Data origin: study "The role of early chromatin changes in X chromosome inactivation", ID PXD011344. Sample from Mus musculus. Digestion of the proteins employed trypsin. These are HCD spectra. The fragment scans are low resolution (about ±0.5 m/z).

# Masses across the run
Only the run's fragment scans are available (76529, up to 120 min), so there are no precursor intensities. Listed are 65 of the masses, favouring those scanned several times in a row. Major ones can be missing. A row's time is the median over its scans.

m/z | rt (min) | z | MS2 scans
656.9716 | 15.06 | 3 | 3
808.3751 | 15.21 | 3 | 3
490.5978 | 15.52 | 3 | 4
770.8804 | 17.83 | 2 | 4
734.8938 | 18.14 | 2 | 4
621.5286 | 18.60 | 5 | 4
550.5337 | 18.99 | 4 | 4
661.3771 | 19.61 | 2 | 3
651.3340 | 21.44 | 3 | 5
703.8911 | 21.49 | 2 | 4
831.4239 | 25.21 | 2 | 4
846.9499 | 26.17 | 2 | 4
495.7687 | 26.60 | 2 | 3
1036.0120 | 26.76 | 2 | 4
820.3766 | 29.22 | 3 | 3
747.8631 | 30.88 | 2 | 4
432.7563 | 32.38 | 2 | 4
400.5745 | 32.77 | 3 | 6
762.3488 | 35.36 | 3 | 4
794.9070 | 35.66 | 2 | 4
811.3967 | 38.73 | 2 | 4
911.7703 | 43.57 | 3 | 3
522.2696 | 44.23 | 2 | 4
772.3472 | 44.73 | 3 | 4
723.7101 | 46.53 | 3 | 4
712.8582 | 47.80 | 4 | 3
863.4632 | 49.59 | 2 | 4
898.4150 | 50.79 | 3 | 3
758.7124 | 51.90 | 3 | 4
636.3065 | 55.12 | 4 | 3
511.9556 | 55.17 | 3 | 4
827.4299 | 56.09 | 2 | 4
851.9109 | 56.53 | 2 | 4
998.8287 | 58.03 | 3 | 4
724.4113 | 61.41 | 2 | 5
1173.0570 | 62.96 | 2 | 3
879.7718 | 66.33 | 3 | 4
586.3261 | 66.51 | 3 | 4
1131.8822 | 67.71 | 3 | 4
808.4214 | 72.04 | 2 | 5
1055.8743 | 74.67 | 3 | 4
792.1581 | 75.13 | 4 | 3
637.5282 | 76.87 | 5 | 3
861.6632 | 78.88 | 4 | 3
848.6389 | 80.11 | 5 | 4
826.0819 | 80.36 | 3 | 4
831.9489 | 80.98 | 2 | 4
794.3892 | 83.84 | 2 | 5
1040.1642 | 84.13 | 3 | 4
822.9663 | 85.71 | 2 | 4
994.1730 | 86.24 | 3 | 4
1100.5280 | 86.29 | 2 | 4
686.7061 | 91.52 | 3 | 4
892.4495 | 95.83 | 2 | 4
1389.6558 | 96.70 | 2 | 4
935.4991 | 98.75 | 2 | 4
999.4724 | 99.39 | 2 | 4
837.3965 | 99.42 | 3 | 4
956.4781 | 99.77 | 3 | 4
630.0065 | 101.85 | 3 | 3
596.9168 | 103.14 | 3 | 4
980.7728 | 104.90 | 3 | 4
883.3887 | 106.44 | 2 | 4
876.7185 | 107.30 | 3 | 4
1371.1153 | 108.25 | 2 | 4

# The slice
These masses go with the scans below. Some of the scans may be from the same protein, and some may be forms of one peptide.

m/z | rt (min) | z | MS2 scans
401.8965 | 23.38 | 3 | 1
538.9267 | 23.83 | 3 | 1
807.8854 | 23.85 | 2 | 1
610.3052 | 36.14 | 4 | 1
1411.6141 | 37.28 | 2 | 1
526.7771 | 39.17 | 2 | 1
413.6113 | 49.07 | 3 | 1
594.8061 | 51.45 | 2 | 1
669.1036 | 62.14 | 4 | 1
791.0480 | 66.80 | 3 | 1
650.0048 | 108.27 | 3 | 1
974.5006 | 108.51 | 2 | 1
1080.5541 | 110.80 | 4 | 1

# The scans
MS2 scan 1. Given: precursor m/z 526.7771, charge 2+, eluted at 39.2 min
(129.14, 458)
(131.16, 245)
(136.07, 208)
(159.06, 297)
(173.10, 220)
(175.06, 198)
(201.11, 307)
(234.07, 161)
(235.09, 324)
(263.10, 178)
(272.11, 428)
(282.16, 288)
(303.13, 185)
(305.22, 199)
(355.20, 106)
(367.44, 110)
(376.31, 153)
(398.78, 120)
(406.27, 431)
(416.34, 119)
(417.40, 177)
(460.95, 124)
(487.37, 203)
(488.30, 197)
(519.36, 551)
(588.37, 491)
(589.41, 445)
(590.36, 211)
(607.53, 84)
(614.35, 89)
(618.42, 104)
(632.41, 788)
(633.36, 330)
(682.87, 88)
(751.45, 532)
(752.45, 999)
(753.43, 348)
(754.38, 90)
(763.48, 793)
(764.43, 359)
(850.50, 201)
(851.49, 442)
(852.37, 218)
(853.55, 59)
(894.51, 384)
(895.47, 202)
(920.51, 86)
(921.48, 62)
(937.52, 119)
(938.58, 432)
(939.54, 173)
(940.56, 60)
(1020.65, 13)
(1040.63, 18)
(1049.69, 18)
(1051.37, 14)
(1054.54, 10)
Best hit: GTMMLLTASK
Certainty: secure, 99%
From: Alpha-catulin (Ctnnal1, O88327)
Fragment annotation: 129.14 is y1-H2O | 131.16 is a2 | 159.06 is b2 | 234.07 is y2 | 272.11 is b3-H2O | 305.22 is y3 | 406.27 is y4 | 519.36 is y5 | 632.41 is y6 | 633.36 is y6 13C | 763.48 is y7 | 764.43 is y7 13C | 894.51 is y8 | 895.47 is y8 13C

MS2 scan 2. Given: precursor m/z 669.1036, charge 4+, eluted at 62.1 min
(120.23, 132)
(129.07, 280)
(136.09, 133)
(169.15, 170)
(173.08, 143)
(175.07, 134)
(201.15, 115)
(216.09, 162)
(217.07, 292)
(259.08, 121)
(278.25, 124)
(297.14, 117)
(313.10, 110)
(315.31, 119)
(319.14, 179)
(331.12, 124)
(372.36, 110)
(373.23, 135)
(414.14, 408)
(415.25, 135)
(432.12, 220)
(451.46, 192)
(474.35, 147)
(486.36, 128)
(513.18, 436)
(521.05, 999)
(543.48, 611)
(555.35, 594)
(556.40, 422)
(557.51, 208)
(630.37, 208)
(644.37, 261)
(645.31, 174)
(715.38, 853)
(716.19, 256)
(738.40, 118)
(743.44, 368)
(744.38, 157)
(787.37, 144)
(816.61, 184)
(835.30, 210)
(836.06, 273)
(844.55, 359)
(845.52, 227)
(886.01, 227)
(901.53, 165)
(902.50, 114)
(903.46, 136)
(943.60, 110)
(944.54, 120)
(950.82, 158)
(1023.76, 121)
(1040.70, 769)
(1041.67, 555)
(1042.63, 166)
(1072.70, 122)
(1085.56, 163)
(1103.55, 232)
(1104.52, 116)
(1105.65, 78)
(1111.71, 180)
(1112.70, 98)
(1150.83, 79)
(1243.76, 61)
Best hit: TDNTVPFKTPSNEMAPVTIDLVKR
Certainty: secure, 99%
From: PAX3- and PAX7-binding protein 1 (Paxbp1, P58501)
Fragment annotation: 175.07 is y1 | 217.07 is b2 | 313.10 is b3-H2O | 331.12 is b3 | 372.36 is y6++ | 414.14 is b4-H2O | 415.25 is b4-H2O 13C | 432.12 is b4 | 513.18 is b5-H2O | 521.05 is y9++ | 630.37 is y5 | 715.38 is y19+++ | 743.44 is y6 | 744.38 is y6 13C | 787.37 is y14++ | 835.30 is y15++ | 844.55 is y7 | 845.52 is y7 13C | 886.01 is y16++ | 903.46 is b8 | 943.60 is y8 | 1023.76 is y18++ | 1040.70 is y9 | 1041.67 is y9 13C | 1111.71 is y10 | 1112.70 is y10 13C

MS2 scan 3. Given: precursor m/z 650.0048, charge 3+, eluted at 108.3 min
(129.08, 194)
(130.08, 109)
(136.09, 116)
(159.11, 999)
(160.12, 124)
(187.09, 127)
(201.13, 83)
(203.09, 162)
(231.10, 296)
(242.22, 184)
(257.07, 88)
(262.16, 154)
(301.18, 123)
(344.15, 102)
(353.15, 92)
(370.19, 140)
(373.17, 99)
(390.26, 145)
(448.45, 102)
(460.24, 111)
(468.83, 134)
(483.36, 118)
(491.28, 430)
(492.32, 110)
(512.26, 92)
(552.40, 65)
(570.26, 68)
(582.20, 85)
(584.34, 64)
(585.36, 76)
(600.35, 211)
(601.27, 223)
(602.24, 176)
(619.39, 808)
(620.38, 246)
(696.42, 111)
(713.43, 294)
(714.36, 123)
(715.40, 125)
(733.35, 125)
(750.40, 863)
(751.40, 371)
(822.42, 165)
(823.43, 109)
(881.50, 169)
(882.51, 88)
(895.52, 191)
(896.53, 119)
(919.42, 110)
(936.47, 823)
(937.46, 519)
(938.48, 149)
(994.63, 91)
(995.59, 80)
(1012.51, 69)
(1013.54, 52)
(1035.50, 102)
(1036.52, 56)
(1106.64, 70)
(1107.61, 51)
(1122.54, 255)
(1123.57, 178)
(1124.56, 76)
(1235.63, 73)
Best hit: TELQQLLSVWMQTQSR
Certainty: secure, 99%
From: Alpha-catulin (Ctnnal1, O88327)
Fragment annotation: 159.11 is imm(W) | 203.09 is a2 | 231.10 is b2 | 262.16 is y2 | 344.15 is b3 | 373.17 is y3-NH3 | 390.26 is y3 | 448.45 is b8-H2O++ | 468.83 is y7++ | 491.28 is y4 | 492.32 is y4 13C | 600.35 is b5 | 619.39 is y5 | 620.38 is y5 13C | 696.42 is b6-NH3 | 713.43 is b6 | 714.36 is b6 13C | 733.35 is y6-NH3 | 750.40 is y6 | 751.40 is y6 13C | 895.52 is b8-H2O | 896.53 is b8-H2O 13C | 919.42 is y7-NH3 | 936.47 is y7 | 937.46 is y7 13C | 994.63 is b9-H2O | 1012.51 is b9 | 1013.54 is b9 13C | 1035.50 is y8 | 1036.52 is y8 13C | 1122.54 is y9 | 1123.57 is y9 13C | 1235.63 is y10

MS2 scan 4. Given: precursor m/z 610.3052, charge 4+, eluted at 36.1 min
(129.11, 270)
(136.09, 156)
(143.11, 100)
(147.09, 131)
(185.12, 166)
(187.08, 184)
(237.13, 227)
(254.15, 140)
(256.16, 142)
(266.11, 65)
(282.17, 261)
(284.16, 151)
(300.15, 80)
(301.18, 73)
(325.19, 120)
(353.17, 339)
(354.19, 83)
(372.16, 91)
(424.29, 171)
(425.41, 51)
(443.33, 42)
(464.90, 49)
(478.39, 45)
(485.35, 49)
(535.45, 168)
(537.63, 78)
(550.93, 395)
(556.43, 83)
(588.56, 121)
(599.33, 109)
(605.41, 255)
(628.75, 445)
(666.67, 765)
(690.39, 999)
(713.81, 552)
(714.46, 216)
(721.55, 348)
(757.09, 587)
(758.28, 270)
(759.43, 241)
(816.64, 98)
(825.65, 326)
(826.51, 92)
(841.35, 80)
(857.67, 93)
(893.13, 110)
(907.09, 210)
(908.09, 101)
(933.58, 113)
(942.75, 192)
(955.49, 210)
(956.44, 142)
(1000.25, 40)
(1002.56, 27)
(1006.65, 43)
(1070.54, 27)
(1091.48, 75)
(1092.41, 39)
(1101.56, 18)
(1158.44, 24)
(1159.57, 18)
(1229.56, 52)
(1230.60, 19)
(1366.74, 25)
Best hit: EGLAALAYHAGLSDSARDEVQHK
Certainty: secure, 99%
From: RecQ-like DNA helicase BLM (Blm, O88700)
Fragment annotation: 129.11 is y1-H2O | 136.09 is imm(Y) | 147.09 is y1 | 187.08 is b2 | 256.16 is y4++ | 266.11 is y2-H2O | 282.17 is b3-H2O | 284.16 is y2 | 300.15 is b3 | 353.17 is b4-H2O | 354.19 is b4-H2O 13C | 424.29 is b5-H2O | 425.41 is b5-H2O 13C | 535.45 is y9++ | 550.93 is y15+++ | 628.75 is y17+++ | 666.67 is y18+++ | 690.39 is y19+++ | 713.81 is y20+++ | 721.55 is y13++ | 757.09 is y14++ | 816.64 is y15-H2O++ | 825.65 is y15++ | 907.09 is y16++ | 933.58 is y17-H2O++ | 942.75 is y17++ | 955.49 is b19-H2O++ | 1366.74 is y12-H2O

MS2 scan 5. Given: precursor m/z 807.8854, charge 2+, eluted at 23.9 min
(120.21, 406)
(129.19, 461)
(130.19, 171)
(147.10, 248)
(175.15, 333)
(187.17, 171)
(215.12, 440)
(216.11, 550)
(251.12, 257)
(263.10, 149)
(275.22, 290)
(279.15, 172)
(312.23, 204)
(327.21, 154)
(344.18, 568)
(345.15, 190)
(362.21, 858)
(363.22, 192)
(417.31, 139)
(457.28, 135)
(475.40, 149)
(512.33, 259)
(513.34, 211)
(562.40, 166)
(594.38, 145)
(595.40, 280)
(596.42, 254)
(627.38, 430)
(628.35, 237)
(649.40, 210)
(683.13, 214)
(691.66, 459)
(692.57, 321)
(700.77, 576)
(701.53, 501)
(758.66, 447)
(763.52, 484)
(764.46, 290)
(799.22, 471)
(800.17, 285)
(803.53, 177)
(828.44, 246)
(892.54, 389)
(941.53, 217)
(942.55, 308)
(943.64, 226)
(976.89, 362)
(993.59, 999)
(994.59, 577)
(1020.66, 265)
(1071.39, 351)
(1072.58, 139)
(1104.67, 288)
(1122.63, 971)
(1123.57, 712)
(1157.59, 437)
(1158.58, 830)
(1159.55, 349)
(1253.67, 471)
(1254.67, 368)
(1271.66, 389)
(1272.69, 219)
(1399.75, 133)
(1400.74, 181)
Best hit: VDFMETENSSSIKK
Certainty: secure, 99%
From: RecQ-like DNA helicase BLM (Blm, O88700)
Fragment annotation: 120.21 is imm(F) | 129.19 is y1-H2O | 147.10 is y1 | 187.17 is a2 | 215.12 is b2 | 275.22 is y2 | 344.18 is b3-H2O | 362.21 is b3 | 363.22 is b3 13C | 457.28 is y4-H2O | 475.40 is y4 | 562.40 is y5 | 594.38 is a5 | 627.38 is y11++ | 649.40 is y6 | 700.77 is y12++ | 758.66 is y13++ | 763.52 is y7 | 764.46 is y7 13C | 799.22 is precursor-H2O++ | 892.54 is y8 | 993.59 is y9 | 994.59 is y9 13C | 1104.67 is y10-H2O | 1122.63 is y10 | 1123.57 is y10 13C | 1253.67 is y11 | 1254.67 is y11 13C | 1400.74 is y12

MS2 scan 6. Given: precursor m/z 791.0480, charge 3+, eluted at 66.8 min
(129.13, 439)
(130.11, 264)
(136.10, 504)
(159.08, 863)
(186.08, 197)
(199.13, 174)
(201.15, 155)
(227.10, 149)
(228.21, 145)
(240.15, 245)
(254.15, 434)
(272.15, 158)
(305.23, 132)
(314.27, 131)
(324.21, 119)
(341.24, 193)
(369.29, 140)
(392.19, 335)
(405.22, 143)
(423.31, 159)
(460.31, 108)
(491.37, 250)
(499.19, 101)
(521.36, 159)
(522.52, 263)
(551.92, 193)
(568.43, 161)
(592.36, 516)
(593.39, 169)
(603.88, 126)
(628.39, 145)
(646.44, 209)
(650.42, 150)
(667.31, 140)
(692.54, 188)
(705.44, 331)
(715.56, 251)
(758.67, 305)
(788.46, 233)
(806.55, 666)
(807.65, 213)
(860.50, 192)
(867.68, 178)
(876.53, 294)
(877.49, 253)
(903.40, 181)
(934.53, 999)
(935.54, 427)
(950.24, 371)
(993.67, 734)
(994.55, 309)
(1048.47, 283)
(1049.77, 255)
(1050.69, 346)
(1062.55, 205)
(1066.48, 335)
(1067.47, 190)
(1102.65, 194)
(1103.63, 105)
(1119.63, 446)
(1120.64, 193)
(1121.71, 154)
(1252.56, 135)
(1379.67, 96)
Best hit: ASLLSFQDEEEENEEVFKVK with an M+1 precursor
Certainty: probable, 85%
Other candidates: ASLLSFQ(+0.98)DEEEENEEVFKVK (outside chance, 5%)
From: PAX3- and PAX7-binding protein 1 (Paxbp1, P58501)
Fragment annotation under the best match: 129.13 is y1-H2O | 159.08 is b2 | 254.15 is b3-H2O | 272.15 is b3 | 521.36 is y4 | 551.92 is b10-H2O++ | 860.50 is y7-H2O | 876.53 is y14++ | 950.24 is y15++ | 993.67 is y16++ | 1379.67 is y11

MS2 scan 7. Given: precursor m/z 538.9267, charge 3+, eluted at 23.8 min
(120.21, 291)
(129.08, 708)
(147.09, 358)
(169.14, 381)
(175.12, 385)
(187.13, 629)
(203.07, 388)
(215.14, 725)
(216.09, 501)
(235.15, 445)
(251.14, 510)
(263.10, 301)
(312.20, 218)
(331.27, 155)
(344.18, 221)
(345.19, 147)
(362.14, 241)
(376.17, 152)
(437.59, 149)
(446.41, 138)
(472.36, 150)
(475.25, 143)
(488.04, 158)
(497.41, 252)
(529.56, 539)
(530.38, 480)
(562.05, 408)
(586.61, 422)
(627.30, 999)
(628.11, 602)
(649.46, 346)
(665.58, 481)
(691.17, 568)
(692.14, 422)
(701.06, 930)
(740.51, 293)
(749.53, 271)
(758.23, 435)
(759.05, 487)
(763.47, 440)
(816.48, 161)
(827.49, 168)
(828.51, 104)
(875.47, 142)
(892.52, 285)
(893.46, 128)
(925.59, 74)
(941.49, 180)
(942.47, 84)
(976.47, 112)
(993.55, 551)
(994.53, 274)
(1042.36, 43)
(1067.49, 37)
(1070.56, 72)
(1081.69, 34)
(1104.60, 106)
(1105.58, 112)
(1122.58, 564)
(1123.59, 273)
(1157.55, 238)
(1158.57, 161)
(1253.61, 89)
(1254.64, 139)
The same neutral mass as scan 5, in a different charge state and at about the same time. Recurring here: that scan's y7, y8, y9, y10, y11, y11++, y12++ and y13++.
Best hit: VDFMETENSSSIKK
Certainty: secure, 99%
From: RecQ-like DNA helicase BLM (Blm, O88700)
Fragment annotation: 120.21 is imm(F) | 129.08 is y1-H2O | 147.09 is y1 | 187.13 is a2 | 215.14 is b2 | 344.18 is b3-H2O | 362.14 is b3 | 475.25 is y4 or b4-H2O | 497.41 is y9++ | 562.05 is y10++ | 627.30 is y11++ | 649.46 is y6 | 701.06 is y12++ | 749.53 is y13-H2O++ | 758.23 is y13++ | 763.47 is y7 | 875.47 is y8-NH3 | 892.52 is y8 | 893.46 is y8 13C | 976.47 is y9-NH3 | 993.55 is y9 | 994.53 is y9 13C | 1104.60 is y10-H2O | 1105.58 is y10-NH3 | 1122.58 is y10 | 1123.59 is y10 13C | 1253.61 is y11

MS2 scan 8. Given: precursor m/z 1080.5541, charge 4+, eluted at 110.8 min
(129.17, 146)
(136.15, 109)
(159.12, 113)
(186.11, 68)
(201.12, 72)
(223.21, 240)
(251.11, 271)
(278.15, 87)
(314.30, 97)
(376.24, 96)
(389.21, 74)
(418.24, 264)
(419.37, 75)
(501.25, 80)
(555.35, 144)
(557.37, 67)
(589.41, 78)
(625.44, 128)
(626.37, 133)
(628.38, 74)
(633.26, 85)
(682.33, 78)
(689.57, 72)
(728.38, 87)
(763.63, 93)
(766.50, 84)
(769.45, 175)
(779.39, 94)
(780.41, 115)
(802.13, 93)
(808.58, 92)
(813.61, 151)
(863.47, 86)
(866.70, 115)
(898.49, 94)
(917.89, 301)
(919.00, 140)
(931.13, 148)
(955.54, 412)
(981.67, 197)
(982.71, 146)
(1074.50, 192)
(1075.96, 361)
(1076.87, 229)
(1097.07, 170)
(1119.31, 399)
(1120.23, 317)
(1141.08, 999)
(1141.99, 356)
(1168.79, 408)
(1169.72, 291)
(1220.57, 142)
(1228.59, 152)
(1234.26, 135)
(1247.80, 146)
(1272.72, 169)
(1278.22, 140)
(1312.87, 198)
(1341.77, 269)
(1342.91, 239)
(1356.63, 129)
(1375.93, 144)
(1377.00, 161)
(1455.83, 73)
Best hit: HISGTEPLEITCIHAEETFQVTGQQIISAAETLTLHPSSK with an M+2 precursor
Certainty: probable, 85%
From: Alpha-catulin (Ctnnal1, O88327)
Fragment annotation: 129.17 is y1-H2O | 223.21 is a2 | 251.11 is b2 | 278.15 is y5++ | 418.24 is y4 | 419.37 is y4 13C | 555.35 is y5 | 625.44 is b6 | 766.50 is b14++ | 769.45 is y7 | 802.13 is b15++ | 866.70 is b16++ | 917.89 is b25+++ | 931.13 is b17++ | 955.54 is b26+++ | 981.67 is b18++ | 1075.96 is precursor-H2O++++ | 1119.31 is b20++ | 1168.79 is b21++ | 1247.80 is b23++ | 1341.77 is y13 | 1342.91 is y13 13C | 1375.93 is b25++

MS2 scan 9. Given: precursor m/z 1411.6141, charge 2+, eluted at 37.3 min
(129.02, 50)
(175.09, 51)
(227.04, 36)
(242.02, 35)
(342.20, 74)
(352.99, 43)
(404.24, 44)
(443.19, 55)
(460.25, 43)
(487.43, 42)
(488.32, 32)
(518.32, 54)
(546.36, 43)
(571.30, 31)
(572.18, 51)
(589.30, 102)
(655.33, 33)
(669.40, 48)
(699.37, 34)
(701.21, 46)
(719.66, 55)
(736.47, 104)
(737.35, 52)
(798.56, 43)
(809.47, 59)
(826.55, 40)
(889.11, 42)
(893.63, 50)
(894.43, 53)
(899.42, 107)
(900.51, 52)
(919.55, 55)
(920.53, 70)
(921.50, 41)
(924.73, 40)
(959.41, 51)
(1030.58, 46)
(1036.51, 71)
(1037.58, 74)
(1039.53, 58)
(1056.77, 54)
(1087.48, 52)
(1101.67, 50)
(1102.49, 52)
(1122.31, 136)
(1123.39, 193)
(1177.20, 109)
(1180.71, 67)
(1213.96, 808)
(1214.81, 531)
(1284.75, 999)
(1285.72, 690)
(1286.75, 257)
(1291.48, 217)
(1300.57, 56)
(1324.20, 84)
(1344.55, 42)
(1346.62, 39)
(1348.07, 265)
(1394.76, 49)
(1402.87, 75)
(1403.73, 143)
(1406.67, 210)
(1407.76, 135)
Best hit: GAPEDTEEEEEEAPVSSHYFANQTR
Certainty: probable, 90%
From: RecQ-like DNA helicase BLM (Blm, O88700)
Fragment annotation: 129.02 is b2 | 175.09 is y1 | 404.24 is y3 | 518.32 is y4 | 572.18 is y5-NH3 | 589.30 is y5 | 736.47 is y6 | 737.35 is y6 13C | 899.42 is y7 | 900.51 is y7 13C | 1036.51 is y8 | 1087.48 is b10 | 1123.39 is y9 | 1177.20 is y20++ | 1348.07 is y23++ | 1406.67 is y12 | 1407.76 is y12 13C

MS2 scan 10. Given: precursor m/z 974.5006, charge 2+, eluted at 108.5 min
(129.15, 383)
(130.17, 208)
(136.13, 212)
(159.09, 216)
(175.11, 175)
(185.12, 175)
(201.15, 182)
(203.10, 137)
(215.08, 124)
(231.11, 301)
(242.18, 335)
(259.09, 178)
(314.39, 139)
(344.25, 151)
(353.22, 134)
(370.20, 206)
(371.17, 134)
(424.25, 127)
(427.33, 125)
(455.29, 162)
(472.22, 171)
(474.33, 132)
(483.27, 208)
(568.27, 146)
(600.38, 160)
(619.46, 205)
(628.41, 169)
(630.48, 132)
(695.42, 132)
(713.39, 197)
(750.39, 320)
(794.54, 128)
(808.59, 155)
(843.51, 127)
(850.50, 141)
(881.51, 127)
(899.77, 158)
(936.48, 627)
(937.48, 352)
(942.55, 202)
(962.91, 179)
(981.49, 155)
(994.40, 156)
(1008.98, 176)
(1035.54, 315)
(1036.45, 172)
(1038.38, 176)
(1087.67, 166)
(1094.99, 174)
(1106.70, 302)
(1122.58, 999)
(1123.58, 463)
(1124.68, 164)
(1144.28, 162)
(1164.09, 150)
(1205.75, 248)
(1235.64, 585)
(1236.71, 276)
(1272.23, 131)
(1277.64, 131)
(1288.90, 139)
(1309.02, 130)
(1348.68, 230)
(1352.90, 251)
The same neutral mass as scan 3, in a different charge state and at about the same time. Recurring here: that scan's b5, b6, y5, y6, y7, y8, y9 and y10.
Best hit: TELQQLLSVWMQTQSR
Certainty: secure, 99%
From: Alpha-catulin (Ctnnal1, O88327)
Fragment annotation: 159.09 is imm(W) | 175.11 is y1 | 203.10 is a2 | 231.11 is b2 | 344.25 is b3 | 455.29 is b4-NH3 | 472.22 is b4 | 474.33 is y4-NH3 | 600.38 is b5 | 619.46 is y5 | 695.42 is b6-H2O | 713.39 is b6 | 750.39 is y6 | 808.59 is b7-H2O | 936.48 is y7 | 937.48 is y7 13C | 1035.54 is y8 | 1036.45 is y8 13C | 1122.58 is y9 | 1123.58 is y9 13C | 1235.64 is y10 | 1236.71 is y10 13C | 1348.68 is y11

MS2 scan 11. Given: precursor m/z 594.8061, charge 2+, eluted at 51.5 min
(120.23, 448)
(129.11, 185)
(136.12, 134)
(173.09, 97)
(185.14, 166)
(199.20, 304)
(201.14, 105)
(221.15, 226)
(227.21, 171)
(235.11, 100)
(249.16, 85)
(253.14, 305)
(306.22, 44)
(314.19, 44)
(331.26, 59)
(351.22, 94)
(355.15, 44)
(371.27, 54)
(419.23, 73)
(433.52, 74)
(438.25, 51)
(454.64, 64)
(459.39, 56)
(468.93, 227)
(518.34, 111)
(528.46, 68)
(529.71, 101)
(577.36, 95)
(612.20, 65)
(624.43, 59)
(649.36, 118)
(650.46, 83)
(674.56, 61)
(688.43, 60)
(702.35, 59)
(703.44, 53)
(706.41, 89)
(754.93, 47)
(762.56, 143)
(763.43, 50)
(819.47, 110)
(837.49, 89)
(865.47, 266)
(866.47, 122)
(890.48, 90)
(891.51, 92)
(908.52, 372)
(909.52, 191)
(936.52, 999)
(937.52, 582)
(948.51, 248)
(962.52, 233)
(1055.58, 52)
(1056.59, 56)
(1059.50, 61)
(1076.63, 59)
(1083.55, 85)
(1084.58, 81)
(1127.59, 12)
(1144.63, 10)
Best hit: TFLRPSYAFS
Certainty: secure, 99%
From: RecQ-like DNA helicase BLM (Blm, O88700)
Fragment annotation: 120.23 is imm(F) | 136.12 is imm(Y) | 221.15 is a2 | 235.11 is y2-H2O | 249.16 is b2 | 253.14 is y2 | 306.22 is y3-H2O | 468.93 is b8++ | 518.34 is b4 | 674.56 is a6 | 702.35 is b6 | 837.49 is a7 | 865.47 is b7 | 866.47 is b7 13C | 936.52 is b8 | 937.52 is b8 13C | 1055.58 is a9 | 1083.55 is b9

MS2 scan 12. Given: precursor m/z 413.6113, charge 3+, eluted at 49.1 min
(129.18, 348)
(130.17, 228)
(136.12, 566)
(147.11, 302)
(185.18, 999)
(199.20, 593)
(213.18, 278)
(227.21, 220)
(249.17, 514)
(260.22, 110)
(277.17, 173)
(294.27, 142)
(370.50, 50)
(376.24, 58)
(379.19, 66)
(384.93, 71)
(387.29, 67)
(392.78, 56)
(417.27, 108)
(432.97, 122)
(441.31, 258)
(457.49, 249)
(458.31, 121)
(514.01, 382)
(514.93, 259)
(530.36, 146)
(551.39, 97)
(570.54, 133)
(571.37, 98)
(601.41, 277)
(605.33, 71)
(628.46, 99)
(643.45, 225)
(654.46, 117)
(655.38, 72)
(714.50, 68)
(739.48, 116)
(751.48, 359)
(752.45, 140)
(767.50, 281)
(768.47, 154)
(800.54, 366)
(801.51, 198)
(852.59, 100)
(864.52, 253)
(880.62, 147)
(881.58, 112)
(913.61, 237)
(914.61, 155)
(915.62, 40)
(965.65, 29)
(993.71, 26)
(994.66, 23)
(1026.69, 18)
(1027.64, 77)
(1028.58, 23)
Best hit: VLLLADRVVIK
Certainty: secure, 99%
From: Alpha-catulin (Ctnnal1, O88327)
Fragment annotation: 129.18 is y1-H2O | 147.11 is y1 | 185.18 is a2 | 213.18 is b2 | 260.22 is y2 | 457.49 is y8++ | 458.31 is y4 | 514.01 is y9++ | 570.54 is y10++ | 800.54 is y7 | 801.51 is y7 13C | 880.62 is b8 | 913.61 is y8 | 914.61 is y8 13C | 1026.69 is y9

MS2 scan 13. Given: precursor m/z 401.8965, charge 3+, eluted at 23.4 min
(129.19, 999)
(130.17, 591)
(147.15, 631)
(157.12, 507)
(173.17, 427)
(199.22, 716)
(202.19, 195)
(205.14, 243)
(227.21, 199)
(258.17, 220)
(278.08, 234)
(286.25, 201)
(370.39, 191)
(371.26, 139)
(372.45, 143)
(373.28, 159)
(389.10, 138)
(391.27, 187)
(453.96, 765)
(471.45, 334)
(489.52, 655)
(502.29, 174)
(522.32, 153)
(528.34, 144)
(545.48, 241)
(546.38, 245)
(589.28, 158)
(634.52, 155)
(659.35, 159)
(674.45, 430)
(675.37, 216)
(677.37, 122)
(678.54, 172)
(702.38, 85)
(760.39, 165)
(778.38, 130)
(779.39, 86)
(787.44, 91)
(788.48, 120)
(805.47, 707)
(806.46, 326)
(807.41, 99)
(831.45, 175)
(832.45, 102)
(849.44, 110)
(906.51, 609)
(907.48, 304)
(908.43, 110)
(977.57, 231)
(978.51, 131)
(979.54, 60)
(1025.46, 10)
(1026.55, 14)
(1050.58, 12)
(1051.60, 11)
Best hit: ILATMERLEK
Certainty: secure, 99%
From: Alpha-catulin (Ctnnal1, O88327)
Fragment annotation: 129.19 is y1-H2O | 147.15 is y1 | 199.22 is a2 | 227.21 is b2 | 258.17 is y2-H2O | 453.96 is y7++ | 489.52 is y8++ | 528.34 is y4-NH3 | 545.48 is y4 | 659.35 is b6 | 674.45 is y5 | 675.37 is y5 13C | 787.44 is y6-H2O or a7 | 788.48 is y6-NH3 | 805.47 is y6 | 806.46 is y6 13C | 906.51 is y7 | 907.48 is y7 13C | 977.57 is y8 | 978.51 is y8 13C

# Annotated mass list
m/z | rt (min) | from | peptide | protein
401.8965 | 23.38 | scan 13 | ILATMERLEK | Ctnnal1
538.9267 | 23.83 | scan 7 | VDFMETENSSSIKK | Blm
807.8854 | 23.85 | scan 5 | VDFMETENSSSIKK | Blm
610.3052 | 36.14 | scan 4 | EGLAALAYHAGLSDSARDEVQHK | Blm
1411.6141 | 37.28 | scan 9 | GAPEDTEEEEEEAPVSSHYFANQTR | Blm
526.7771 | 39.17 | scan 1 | GTMMLLTASK | Ctnnal1
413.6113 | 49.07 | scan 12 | VLLLADRVVIK | Ctnnal1
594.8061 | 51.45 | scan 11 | TFLRPSYAFS | Blm
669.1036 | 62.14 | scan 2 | TDNTVPFKTPSNEMAPVTIDLVKR | Paxbp1
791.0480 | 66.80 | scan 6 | ASLLSFQDEEEENEEVFKVK with an M+1 precursor | Paxbp1
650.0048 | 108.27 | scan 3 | TELQQLLSVWMQTQSR | Ctnnal1
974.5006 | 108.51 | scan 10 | TELQQLLSVWMQTQSR | Ctnnal1
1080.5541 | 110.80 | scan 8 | HISGTEPLEITCIHAEETFQVTGQQIISAAETLTLHPSSK with an M+2 precursor | Ctnnal1

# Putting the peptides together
- Scans 1, 3, 8, 10, 12 and 13: 5 peptides of Alpha-catulin (Ctnnal1, O88327). These scans cover residues 154-164, 173-182, 233-242, 354-369 and 455-494 of its 731 residues.
- Scans 2 and 6: 2 peptides of PAX3- and PAX7-binding protein 1 (Paxbp1, P58501). These scans cover residues 106-125 and 372-395 of its 919 residues.
- Scans 4, 5, 7, 9 and 11: 4 peptides of RecQ-like DNA helicase BLM (Blm, O88700). These scans cover residues 919-941, 1192-1205, 1306-1330 and 1407-1416 of its 1416 residues.